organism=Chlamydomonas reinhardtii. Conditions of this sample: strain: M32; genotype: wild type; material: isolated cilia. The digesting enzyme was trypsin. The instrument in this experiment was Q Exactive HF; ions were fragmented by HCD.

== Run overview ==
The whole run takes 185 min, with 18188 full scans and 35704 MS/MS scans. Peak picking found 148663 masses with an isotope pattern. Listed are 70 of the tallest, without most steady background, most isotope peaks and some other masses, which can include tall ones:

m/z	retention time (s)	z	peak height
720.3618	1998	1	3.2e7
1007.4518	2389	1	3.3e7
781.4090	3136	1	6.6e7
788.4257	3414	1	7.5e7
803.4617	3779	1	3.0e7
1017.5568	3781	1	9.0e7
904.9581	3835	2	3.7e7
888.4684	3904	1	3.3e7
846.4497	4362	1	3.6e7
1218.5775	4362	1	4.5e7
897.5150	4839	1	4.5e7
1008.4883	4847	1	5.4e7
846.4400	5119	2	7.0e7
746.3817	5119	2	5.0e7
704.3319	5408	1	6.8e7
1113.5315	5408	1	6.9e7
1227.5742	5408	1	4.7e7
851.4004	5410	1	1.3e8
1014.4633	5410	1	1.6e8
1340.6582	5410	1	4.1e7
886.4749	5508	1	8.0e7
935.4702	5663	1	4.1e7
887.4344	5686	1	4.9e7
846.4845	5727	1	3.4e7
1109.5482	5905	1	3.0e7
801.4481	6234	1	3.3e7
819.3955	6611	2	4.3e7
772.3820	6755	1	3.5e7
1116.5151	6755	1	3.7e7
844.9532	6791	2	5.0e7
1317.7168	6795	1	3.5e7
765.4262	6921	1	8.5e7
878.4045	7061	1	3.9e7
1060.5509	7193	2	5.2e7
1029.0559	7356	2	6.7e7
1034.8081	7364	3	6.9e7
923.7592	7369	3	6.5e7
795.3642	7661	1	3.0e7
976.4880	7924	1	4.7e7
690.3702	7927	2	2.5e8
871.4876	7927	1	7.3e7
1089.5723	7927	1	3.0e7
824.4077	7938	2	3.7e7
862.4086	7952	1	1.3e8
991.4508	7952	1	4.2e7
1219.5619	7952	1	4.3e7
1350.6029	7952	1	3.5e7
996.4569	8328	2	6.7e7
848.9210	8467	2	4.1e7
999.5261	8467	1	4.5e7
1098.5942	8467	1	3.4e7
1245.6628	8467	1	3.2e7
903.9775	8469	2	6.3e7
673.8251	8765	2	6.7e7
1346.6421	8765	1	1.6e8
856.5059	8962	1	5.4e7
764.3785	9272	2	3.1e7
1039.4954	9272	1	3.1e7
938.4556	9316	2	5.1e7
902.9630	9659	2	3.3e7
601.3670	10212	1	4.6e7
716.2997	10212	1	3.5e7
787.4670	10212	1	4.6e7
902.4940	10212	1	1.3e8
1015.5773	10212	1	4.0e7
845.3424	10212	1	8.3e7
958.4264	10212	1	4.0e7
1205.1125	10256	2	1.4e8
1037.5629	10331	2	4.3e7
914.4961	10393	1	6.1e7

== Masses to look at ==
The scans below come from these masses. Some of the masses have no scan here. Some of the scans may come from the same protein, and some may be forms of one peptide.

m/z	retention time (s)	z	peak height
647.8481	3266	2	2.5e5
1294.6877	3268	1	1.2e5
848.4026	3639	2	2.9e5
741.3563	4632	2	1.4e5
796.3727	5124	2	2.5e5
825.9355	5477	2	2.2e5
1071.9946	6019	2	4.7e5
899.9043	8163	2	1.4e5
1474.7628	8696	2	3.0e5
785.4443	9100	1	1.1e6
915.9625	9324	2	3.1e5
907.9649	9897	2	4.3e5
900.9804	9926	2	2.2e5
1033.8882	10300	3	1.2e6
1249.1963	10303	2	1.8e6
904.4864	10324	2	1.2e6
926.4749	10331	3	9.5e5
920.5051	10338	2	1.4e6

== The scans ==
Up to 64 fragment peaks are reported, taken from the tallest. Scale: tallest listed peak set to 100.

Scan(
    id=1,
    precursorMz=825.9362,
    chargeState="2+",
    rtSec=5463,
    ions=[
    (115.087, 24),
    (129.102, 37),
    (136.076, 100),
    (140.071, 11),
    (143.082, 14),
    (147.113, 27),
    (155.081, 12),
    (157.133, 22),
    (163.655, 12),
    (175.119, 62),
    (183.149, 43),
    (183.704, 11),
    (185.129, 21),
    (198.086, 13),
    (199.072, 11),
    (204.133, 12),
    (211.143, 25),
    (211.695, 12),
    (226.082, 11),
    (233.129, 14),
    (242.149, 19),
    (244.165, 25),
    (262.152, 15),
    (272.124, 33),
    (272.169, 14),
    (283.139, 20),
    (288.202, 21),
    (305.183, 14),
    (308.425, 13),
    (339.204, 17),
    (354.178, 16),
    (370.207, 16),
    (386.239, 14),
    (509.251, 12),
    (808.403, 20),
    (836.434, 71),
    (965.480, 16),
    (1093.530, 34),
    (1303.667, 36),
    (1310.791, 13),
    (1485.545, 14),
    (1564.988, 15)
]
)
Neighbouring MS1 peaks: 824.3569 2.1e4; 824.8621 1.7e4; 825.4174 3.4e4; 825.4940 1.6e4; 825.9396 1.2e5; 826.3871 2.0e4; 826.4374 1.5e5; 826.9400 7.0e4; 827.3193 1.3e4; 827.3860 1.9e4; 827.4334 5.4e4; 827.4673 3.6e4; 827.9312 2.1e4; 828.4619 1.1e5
Candidate: IAYPLGAEPGQELHR
Certainty: 90%
Source protein: Central pair complex 1 (CPC1, Q6J4H1)
Fragment assignments: Imm-Y (136.08), a2 (157.13), y1 (175.12), b2 (185.13), internal LGA (242.15), internal PGQ (283.14), internal PLGA (339.20), y7 (836.43), y8 (965.48), y10 (1093.53), y12 (1303.67)

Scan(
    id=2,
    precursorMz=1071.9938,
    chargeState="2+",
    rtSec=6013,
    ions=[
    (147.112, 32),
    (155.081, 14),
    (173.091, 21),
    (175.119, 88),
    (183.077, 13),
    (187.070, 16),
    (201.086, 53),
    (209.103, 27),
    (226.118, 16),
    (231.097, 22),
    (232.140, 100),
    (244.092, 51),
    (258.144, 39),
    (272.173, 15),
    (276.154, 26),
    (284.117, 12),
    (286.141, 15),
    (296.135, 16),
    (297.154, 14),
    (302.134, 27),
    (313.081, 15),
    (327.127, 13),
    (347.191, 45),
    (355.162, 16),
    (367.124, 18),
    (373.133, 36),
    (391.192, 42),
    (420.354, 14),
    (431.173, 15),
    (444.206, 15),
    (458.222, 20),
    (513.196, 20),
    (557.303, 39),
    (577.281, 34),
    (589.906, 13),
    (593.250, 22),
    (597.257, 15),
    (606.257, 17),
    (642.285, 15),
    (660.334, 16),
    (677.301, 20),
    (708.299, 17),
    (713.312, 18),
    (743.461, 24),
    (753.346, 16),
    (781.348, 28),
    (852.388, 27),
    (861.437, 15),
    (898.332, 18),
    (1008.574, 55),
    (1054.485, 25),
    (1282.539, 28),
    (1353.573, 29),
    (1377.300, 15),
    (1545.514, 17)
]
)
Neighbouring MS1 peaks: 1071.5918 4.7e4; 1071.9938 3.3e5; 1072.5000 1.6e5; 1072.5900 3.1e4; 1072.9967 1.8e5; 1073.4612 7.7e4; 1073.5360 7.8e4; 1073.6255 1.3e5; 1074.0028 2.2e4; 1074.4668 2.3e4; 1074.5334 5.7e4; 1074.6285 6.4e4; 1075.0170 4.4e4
Candidate: GDAEISAHAETEAAAAATEAEK
Certainty: 99%
Source protein: Central pair complex 1 (CPC1, Q6J4H1)
Fragment assignments: y1 (147.11), b3 (244.09), y2-18 (258.14), y2 (276.15), internal SAH (296.14), internal AET (302.13), y3 (347.19), b4 (373.13), internal AETE (431.17), y4-18 (458.22), y5 (577.28), b12-18^2 (597.26), b12^2 (606.26), b14^2 (677.30), a8 (753.35), b8 (781.35), b9 (852.39), y9 (861.44), b13 (1282.54), b14 (1353.57)

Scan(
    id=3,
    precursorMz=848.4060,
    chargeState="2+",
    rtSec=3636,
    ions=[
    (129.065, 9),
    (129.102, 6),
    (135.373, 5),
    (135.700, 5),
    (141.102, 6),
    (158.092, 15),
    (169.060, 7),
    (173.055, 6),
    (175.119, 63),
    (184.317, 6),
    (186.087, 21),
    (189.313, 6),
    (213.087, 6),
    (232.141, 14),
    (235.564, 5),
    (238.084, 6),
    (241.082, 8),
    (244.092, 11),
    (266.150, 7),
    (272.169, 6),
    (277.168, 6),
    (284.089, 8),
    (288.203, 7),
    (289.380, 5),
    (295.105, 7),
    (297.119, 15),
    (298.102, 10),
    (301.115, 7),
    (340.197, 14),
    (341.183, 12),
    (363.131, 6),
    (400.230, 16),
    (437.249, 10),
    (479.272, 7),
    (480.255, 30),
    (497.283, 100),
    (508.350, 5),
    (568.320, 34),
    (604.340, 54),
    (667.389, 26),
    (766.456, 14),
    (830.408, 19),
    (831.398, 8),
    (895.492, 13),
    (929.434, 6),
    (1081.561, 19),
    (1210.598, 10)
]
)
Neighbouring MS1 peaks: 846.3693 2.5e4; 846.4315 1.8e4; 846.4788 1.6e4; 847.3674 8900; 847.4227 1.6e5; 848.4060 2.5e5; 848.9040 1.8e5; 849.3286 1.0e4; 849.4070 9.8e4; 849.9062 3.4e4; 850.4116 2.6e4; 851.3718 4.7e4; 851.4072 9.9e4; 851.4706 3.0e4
Candidate: GDQGQEGEEVVAPPAGR
Certainty: 99%
Source protein: Central pair complex 1 (CPC1, Q6J4H1)
Fragment assignments: internal AG (129.07), y1-17 (158.09), b2 (173.06), y1 (175.12), internal QG (186.09), y2 (232.14), internal DQ (244.09), internal APP (266.15), b3-17 (284.09), b3 (301.12), y4 (400.23), y5-17 (480.26), y5 (497.28), y6 (568.32), y7 (667.39), y8 (766.46), y9 (895.49), y11 (1081.56), y12 (1210.60)

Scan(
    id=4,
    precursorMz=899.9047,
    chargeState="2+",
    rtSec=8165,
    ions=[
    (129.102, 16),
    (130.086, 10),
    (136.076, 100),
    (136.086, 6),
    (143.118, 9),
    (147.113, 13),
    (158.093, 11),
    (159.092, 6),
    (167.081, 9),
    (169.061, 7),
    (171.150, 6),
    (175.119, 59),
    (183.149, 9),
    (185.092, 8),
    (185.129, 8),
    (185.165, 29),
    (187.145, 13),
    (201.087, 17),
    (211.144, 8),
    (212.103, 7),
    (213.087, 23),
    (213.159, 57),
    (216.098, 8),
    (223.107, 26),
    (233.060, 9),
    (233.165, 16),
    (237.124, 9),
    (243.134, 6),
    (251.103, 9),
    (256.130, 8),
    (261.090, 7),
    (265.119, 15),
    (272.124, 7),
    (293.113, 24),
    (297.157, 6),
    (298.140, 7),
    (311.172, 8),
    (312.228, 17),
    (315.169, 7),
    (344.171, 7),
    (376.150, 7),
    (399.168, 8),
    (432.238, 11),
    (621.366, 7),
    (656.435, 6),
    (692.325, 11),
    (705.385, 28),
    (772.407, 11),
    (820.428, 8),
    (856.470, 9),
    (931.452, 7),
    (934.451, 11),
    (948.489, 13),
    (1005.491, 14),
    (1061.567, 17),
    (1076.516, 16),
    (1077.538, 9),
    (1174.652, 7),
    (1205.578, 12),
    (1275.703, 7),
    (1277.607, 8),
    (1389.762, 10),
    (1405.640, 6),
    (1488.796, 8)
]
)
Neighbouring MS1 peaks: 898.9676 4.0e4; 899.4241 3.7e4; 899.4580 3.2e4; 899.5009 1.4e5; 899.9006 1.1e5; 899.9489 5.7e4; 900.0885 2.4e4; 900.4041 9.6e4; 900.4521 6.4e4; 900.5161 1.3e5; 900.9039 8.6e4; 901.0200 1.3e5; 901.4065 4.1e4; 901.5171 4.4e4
Candidate: ETYEAEAALEMEAWR
Certainty: 99%
Source protein: Central pair complex 1 (CPC1, Q6J4H1)
Fragment assignments: Imm-Y (136.08), y1-17 (158.09), Imm-W (159.09), y1 (175.12), b2-18 (213.09), internal AEA (272.12), y2-17 (344.17), b3-18 (376.15), y3 (432.24), y5 (692.33), y7 (934.45), y8 (1005.49), y9 (1076.52), y10 (1205.58), y12 (1405.64)

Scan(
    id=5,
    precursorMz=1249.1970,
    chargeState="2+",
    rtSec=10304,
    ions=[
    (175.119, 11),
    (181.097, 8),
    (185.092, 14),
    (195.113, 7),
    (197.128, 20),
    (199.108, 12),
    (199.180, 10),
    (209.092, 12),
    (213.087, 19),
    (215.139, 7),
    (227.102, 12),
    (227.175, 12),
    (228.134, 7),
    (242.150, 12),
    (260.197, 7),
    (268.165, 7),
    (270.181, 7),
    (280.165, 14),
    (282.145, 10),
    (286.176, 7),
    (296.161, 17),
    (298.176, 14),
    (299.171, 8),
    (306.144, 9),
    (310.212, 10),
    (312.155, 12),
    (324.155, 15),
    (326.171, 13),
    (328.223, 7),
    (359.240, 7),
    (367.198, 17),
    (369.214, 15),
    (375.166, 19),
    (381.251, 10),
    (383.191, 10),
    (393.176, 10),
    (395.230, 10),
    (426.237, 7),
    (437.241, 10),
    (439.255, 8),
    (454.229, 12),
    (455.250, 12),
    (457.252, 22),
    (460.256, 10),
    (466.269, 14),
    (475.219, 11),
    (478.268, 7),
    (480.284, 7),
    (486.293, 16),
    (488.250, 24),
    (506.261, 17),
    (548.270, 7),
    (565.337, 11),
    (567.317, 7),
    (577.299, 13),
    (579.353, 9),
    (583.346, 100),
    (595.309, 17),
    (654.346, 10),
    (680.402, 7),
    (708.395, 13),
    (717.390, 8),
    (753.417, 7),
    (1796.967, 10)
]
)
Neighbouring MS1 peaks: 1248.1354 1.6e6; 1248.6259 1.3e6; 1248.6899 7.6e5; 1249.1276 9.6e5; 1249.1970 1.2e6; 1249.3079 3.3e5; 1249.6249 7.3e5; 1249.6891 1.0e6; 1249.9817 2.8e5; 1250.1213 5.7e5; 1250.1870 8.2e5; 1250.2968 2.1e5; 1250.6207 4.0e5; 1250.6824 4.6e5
Candidate: EPPSLALPDVAAPDLLSGAVPPELK picked at isotope +1
Certainty: 90%
Source protein: Central pair complex 1 (CPC1, Q6J4H1)
Fragment assignments: a2 (199.11), b2-18 (209.09), b2 (227.10), internal GAV (228.13), internal VAA (242.15), y2 (260.20), internal AVP (268.17), internal PSL-18 (280.17), internal PPS (282.15), a3 (296.16), internal PSL (298.18), b3-18 (306.14), internal PDV (312.16), b3 (324.16), internal LPD (326.17), internal PSLA (369.21), internal PDVA (383.19), b4-18 (393.18), internal PPSL (395.23), internal PPEL (437.24), internal PDLL (439.26), internal PDVAA (454.23), internal PPSLA (466.27), y4 (486.29), b5-18 (506.26), y5-18 (565.34), a6 (567.32), b6-18 (577.30), internal PPSLAL (579.35), y5 (583.35), b6 (595.31), a7 (680.40), b7 (708.40)

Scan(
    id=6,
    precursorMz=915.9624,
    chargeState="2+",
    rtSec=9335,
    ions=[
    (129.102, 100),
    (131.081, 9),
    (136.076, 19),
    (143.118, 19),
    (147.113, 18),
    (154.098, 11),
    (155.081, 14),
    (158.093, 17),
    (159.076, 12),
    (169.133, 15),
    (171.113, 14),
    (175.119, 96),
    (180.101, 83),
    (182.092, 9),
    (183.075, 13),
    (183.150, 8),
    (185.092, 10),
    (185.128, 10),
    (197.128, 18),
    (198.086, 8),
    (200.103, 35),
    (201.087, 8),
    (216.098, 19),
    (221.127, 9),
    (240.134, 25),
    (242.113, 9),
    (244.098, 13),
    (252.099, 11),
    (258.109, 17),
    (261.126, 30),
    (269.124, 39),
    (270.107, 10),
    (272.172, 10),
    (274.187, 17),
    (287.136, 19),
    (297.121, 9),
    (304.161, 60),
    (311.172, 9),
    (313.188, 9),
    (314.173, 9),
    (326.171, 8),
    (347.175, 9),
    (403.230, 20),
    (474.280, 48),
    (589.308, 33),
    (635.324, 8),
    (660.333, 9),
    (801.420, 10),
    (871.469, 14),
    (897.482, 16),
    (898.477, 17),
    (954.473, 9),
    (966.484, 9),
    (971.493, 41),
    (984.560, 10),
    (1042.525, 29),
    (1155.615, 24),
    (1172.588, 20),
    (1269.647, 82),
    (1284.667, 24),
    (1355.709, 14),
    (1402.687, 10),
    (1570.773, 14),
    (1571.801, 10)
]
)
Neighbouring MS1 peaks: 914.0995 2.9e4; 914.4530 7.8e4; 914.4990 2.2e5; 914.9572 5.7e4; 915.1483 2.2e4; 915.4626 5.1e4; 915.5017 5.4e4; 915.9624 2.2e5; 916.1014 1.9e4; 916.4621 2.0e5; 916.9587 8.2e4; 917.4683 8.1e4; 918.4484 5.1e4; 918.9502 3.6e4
Candidate: LM[+15.9949]SQAELAGPLDDWLR
Certainty: 99%
Source protein: Central pair complex 1 (CPC1, Q6J4H1)
Fragment assignments: y1-17 (158.09), y1 (175.12), b2-64 (197.13), b2 (261.13), internal SQA-18 (269.12), internal SQA (287.14), internal AEL (314.17), internal PLD (326.17), y3 (474.28), y4 (589.31), y8-17 (954.47), y8 (971.49), y9 (1042.53), y10 (1155.62), y11 (1284.67), y12 (1355.71), y14 (1570.77)

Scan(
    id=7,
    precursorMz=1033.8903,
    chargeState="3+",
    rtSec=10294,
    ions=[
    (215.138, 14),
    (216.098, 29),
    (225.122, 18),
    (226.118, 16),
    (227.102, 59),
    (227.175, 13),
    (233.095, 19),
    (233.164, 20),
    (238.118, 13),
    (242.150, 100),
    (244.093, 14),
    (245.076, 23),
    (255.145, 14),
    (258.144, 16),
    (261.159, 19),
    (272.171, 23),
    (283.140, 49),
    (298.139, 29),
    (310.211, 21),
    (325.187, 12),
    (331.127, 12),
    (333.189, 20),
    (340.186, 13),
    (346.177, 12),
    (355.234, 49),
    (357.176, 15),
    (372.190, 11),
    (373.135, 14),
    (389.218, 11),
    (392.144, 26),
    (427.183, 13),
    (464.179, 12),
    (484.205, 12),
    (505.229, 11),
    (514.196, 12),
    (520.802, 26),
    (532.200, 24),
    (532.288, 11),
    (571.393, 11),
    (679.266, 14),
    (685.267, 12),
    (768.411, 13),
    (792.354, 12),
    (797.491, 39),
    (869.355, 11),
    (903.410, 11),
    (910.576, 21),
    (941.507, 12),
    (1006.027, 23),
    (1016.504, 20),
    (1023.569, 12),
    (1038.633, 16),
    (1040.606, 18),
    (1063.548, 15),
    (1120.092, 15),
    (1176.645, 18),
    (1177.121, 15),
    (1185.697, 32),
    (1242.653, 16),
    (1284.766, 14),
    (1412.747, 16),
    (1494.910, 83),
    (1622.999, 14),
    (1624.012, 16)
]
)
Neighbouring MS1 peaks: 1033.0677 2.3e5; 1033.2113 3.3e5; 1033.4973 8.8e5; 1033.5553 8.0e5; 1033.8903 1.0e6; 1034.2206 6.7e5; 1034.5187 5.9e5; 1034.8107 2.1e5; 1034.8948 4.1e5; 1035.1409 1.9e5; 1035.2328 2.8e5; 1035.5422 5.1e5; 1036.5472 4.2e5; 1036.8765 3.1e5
Candidate: LQDEFLLLDEGSLLVQEDAALPRPYPR picked at isotope +2
Certainty: 90%
Source protein: Central pair complex 1 (CPC1, Q6J4H1)
Fragment assignments: b2-17 (225.12), b2 (242.15), y2-17 (255.15), internal GSL (258.14), y2 (272.17), b3 (357.18), internal QDE (373.14), internal DEF (392.14), internal DEFL (505.23), y9^2 (520.80), y4 (532.29), y6-17 (768.41), y17^2 (941.51), y18^2 (1006.03), y9-17 (1023.57), y9 (1040.61), y19^2 (1063.55), y20^2 (1120.09), y21^2 (1176.65), y12 (1412.75)

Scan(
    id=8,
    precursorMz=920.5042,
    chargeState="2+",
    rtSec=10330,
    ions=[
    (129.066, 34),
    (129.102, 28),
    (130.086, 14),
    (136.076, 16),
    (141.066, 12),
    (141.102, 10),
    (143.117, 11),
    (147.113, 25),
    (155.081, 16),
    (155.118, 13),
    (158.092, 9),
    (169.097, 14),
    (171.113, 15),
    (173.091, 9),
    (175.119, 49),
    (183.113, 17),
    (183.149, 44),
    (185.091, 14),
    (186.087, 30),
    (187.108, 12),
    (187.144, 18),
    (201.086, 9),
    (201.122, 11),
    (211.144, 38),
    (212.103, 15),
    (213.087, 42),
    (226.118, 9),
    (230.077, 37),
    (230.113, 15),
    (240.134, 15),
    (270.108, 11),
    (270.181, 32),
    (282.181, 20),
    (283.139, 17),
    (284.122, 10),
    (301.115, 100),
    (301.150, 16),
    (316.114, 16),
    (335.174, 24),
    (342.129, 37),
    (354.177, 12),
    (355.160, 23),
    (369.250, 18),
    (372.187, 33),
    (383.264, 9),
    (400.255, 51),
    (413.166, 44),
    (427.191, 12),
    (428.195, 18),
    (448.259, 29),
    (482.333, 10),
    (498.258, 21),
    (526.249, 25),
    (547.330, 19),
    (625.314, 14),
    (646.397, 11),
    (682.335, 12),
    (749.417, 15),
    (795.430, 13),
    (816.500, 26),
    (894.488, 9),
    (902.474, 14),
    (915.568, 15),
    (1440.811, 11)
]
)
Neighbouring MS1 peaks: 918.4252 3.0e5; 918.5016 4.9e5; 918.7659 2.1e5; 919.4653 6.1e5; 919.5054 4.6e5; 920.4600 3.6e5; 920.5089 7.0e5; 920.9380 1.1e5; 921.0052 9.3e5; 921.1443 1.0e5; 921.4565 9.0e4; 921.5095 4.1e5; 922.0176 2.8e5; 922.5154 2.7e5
Candidate: AGGDVPDEALVGLVVLGMK
Certainty: 99%
Source protein: Central pair complex 1 (CPC1, Q6J4H1)
Fragment assignments: b2 (129.07), y1-18 (129.10), y1-17 (130.09), y1 (147.11), a3 (158.09), b3 (186.09), internal GGD (230.08), internal LVG (270.18), b4 (301.12), internal DEA (316.11), y3 (335.17), internal PDE (342.13), internal VGLV (369.25), internal LVGL (383.26), internal PDEA (413.17), y4 (448.26), internal PDEAL (526.25), y5 (547.33), internal PDEALV (625.31), y6 (646.40), y8 (816.50), y9 (915.57), y14 (1440.81)

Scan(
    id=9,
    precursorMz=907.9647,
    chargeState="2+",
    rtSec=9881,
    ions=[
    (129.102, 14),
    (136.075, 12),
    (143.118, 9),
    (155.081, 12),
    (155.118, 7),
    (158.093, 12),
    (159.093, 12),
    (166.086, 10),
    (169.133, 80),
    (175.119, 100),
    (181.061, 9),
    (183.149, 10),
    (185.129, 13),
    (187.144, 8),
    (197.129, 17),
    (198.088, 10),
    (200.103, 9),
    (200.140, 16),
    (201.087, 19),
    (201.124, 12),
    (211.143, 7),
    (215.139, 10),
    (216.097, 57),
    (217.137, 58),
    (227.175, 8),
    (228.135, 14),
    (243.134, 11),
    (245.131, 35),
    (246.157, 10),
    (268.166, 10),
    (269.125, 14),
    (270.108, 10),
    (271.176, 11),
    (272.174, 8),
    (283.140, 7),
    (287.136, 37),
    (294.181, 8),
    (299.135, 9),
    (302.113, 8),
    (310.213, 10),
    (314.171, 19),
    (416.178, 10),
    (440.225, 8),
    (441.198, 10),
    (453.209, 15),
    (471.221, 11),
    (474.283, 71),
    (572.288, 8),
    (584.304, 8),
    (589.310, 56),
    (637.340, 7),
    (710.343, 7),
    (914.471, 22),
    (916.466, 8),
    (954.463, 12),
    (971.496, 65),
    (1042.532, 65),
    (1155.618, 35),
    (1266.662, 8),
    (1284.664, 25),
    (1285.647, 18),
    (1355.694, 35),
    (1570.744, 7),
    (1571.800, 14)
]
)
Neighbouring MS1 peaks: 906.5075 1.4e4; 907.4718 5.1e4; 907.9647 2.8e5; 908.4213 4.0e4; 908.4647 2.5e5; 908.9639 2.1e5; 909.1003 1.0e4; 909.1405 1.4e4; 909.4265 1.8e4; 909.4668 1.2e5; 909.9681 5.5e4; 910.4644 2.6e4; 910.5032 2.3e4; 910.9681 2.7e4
Relative to scan 6, this peptide measures about 16.00 Da lighter. Recurring here: scan 6's y1, y3, y4, y8, y9, y10, y11 and y12. Shifted by that mass: that scan's b2 to 245.13.
Candidate: LMSQAELAGPLDDWLR
Certainty: 99%
Source protein: Central pair complex 1 (CPC1, Q6J4H1)
Fragment assignments: internal GP (155.08), y1-17 (158.09), Imm-W (159.09), y1 (175.12), internal PL-28 (183.15), internal LA (185.13), internal SQ-18 (198.09), internal QA (200.10), internal AE (201.09), internal PL (211.14), internal EL-28 (215.14), internal SQ (216.10), a2 (217.14), internal EL (243.13), b2 (245.13), internal GPL (268.17), internal SQA-18 (269.13), y2-17 (271.18), internal SQA (287.14), internal DW (302.11), internal AEL (314.17), internal SQAE (416.18), internal PLDD (441.20), y3 (474.28), y4-17 (572.29), y4 (589.31), y7 (914.47), y8-17 (954.46), y8 (971.50), y9 (1042.53), y10 (1155.62), y11 (1284.66), y12 (1355.69)

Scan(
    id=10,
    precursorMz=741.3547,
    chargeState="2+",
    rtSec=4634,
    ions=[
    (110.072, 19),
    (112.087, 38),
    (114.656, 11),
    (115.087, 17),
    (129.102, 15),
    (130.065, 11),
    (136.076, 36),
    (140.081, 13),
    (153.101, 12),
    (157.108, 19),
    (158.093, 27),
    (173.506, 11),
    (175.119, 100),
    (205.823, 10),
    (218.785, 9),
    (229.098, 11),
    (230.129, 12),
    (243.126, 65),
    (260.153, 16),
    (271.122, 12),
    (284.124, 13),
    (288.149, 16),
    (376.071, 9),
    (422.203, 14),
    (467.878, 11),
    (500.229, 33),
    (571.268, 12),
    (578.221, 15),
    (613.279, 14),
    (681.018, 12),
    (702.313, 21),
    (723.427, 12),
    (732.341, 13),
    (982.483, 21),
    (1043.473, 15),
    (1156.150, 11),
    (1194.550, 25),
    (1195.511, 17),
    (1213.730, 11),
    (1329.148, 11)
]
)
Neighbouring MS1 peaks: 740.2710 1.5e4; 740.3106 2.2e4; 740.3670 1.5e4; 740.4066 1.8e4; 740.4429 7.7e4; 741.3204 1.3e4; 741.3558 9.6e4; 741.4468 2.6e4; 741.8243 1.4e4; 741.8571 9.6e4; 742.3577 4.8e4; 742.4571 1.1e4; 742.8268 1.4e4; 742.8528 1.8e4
Candidate: RMPDAMINNYTR
Certainty: 99%
Source protein: Central pair complex 1 (CPC1, Q6J4H1)
Fragment assignments: Imm-R-17 (112.09), Imm-Y (136.08), y1-18 (157.11), y1-17 (158.09), y1 (175.12), a2 (260.15), b2-17 (271.12), internal PDA (284.12), b2 (288.15), y3-17 (422.20), b4 (500.23), b5 (571.27), b6 (702.31), precursor-18^2 (732.34), y8 (982.48), b9 (1043.47), y10 (1194.55)

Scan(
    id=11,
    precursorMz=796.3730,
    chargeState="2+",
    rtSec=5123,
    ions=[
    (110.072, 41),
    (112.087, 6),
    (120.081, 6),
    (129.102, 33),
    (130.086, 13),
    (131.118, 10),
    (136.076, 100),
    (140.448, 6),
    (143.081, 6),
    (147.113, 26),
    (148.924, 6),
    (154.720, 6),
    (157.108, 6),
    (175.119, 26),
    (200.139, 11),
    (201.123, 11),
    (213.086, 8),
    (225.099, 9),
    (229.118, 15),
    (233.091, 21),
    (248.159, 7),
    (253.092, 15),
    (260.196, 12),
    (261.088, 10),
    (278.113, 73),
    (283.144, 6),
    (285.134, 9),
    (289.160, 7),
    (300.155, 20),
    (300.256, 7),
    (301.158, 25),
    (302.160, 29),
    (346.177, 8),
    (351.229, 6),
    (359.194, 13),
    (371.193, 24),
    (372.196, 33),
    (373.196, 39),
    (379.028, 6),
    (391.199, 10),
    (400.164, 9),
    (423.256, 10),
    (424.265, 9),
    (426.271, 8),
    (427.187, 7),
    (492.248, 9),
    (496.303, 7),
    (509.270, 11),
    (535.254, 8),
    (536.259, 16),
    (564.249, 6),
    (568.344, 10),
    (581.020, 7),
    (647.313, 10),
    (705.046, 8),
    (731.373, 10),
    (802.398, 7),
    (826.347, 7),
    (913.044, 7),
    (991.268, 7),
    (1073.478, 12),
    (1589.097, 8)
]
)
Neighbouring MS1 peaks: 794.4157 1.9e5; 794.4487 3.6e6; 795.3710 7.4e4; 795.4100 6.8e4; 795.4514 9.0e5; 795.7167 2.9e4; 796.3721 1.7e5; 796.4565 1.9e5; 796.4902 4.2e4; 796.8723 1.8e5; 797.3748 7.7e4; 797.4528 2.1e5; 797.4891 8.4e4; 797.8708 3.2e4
Candidate: YNLQPDVDHFDTK
Certainty: 99%
Source protein: Central pair complex 1 (CPC1, Q6J4H1)
Fragment assignments: Imm-H (110.07), Imm-F (120.08), y1-18 (129.10), y1-17 (130.09), Imm-Y (136.08), y1 (147.11), y2 (248.16), b2-17 (261.09), b2 (278.11), b3 (391.20), internal DHF (400.16), y4-18 (492.25), y5 (647.31), y9 (1073.48)

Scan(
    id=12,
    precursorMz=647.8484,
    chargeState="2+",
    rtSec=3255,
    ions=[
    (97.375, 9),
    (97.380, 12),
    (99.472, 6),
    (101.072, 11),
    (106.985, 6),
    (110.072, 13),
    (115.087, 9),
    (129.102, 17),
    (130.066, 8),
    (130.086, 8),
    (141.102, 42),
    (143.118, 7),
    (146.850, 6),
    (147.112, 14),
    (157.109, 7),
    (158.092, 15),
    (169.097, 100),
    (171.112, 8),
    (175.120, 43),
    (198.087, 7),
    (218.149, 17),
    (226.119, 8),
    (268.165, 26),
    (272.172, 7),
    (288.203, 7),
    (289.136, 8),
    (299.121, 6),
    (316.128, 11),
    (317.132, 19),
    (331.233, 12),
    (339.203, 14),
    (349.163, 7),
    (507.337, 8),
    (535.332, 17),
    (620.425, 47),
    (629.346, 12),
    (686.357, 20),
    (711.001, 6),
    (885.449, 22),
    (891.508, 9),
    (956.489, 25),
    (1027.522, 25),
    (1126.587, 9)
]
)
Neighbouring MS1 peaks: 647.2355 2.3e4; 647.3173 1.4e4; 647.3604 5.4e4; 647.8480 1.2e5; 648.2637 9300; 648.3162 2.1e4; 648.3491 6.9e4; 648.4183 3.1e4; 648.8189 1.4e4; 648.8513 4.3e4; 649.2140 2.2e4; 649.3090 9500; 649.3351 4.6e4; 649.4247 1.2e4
Candidate: PAVAAGAAGTGPAGAR
Certainty: 90%
Source protein: Central pair complex 1 (CPC1, Q6J4H1)
Fragment assignments: a2 (141.10), internal AV-28 (143.12), y1-18 (157.11), y1-17 (158.09), b2 (169.10), internal AV (171.11), y1 (175.12), internal GPA (226.12), b3 (268.17), b4 (339.20), y7 (629.35), y8 (686.36), y11 (885.45), y12 (956.49), y13 (1027.52), y14 (1126.59)

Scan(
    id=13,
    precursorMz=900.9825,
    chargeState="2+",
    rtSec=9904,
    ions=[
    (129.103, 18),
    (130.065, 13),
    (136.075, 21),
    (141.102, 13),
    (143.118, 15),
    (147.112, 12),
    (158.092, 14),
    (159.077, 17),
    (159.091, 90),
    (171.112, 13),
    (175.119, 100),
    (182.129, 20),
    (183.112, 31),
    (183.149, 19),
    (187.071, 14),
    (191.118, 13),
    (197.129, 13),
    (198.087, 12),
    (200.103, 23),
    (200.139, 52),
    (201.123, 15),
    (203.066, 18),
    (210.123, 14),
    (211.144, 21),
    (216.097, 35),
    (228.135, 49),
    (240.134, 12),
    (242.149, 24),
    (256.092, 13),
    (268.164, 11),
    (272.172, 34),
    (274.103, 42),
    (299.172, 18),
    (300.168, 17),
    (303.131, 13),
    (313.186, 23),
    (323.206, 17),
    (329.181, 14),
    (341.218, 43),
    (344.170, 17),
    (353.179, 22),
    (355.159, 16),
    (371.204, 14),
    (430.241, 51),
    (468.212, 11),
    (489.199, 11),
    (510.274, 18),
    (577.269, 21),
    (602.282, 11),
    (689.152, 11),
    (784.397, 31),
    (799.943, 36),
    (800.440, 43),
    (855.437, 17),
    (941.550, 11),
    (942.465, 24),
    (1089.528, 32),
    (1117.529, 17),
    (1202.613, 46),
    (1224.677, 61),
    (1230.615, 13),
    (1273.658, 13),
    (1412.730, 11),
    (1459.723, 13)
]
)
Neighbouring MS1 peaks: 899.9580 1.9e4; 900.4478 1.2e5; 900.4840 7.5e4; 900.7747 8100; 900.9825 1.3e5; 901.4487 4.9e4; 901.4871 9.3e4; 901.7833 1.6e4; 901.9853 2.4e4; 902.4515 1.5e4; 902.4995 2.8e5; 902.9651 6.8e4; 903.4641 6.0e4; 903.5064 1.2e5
Candidate: QVLWALFSAPAADGTPR picked at isotope +1
Certainty: 99%
Source protein: Central pair complex 1 (CPC1, Q6J4H1)
Fragment assignments: y1-17 (158.09), internal SA (159.08), Imm-W (159.09), y1 (175.12), internal AD (187.07), a2 (200.14), b2-18 (210.12), b2 (228.14), internal APA (240.13), internal DGT-18 (256.09), y2 (272.17), internal DGT (274.10), internal LW (300.17), b3-18 (323.21), b3 (341.22), internal PAAD (355.16), y4 (430.24), b4-17 (510.27), y8 (784.40), y9 (855.44), y10 (942.47), y11 (1089.53), y12 (1202.61), y13 (1273.66), y14 (1459.72)

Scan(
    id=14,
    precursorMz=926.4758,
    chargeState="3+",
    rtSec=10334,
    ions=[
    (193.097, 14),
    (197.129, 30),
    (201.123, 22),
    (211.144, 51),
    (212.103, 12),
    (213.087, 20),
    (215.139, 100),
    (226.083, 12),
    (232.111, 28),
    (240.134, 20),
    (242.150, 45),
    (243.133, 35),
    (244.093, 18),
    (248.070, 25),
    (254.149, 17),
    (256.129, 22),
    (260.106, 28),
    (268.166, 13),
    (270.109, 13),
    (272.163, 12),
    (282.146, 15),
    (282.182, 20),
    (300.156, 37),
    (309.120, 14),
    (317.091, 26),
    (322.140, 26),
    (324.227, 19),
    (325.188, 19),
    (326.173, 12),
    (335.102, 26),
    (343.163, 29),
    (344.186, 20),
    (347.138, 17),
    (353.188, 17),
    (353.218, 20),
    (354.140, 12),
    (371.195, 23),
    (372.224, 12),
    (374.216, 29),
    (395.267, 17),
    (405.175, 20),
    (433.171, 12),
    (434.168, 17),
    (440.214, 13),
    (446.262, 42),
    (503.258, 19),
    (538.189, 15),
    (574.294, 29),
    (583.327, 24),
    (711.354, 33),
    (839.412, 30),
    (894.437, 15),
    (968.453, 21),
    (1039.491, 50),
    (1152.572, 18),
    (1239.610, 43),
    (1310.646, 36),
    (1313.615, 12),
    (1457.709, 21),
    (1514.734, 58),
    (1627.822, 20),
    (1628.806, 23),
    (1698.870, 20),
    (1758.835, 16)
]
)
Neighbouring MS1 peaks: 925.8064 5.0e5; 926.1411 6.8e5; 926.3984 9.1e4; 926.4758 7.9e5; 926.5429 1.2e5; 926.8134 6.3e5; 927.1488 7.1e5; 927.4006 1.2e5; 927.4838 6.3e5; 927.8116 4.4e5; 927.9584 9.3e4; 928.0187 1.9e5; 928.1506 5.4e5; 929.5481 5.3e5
Candidate: TLETGYLEGLALGFASLAEQHAEAQR picked at isotope +2
Certainty: 99%
Source protein: Central pair complex 1 (CPC1, Q6J4H1)
Fragment assignments: b2-18 (197.13), b2 (215.14), internal GLA (242.15), internal ASL-18 (254.15), internal ASL (272.16), internal LEG-18 (282.15), internal LEG (300.16), internal TGY (322.14), b3-18 (326.17), b3 (344.19), internal EGLA (371.20), y3 (374.22), y4 (503.26), y5 (574.29), y6 (711.35), y7 (839.41), y8 (968.45), y9 (1039.49), y10 (1152.57), y11 (1239.61), y12 (1310.65), y13 (1457.71), y14 (1514.73), y15 (1627.82), y16 (1698.87)

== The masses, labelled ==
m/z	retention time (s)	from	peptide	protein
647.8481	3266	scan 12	PAVAAGAAGTGPAGAR	CPC1
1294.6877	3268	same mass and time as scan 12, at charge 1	PAVAAGAAGTGPAGAR	CPC1
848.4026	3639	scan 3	GDQGQEGEEVVAPPAGR	CPC1
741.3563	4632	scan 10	RMPDAMINNYTR	CPC1
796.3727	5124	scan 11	YNLQPDVDHFDTK	CPC1
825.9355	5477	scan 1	IAYPLGAEPGQELHR	CPC1
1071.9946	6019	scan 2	GDAEISAHAETEAAAAATEAEK	CPC1
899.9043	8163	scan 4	ETYEAEAALEMEAWR	CPC1
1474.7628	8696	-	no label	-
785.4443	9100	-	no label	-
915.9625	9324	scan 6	LM[+15.9949]SQAELAGPLDDWLR	CPC1
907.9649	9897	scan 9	LMSQAELAGPLDDWLR	CPC1
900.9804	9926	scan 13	QVLWALFSAPAADGTPR picked at isotope +1	CPC1
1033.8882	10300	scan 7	LQDEFLLLDEGSLLVQEDAALPRPYPR picked at isotope +2	CPC1
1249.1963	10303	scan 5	EPPSLALPDVAAPDLLSGAVPPELK picked at isotope +1	CPC1
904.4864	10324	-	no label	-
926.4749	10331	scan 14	TLETGYLEGLALGFASLAEQHAEAQR picked at isotope +2	CPC1
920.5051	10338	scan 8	AGGDVPDEALVGLVVLGMK	CPC1

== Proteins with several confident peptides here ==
- Scans 1, 2, 3, 4, 5, 6, 7, 8, 9, 10, 11, 12, 13 and 14: 13 peptides of Central pair complex 1 (CPC1, Q6J4H1). These scans cover residues 38-62, 287-303, 437-451, 700-718, 887-902, 1052-1073, 1170-1195, 1323-1347, 1518-1544, 1749-1765, 1810-1824 and 1847-1862 of its 1929 residues.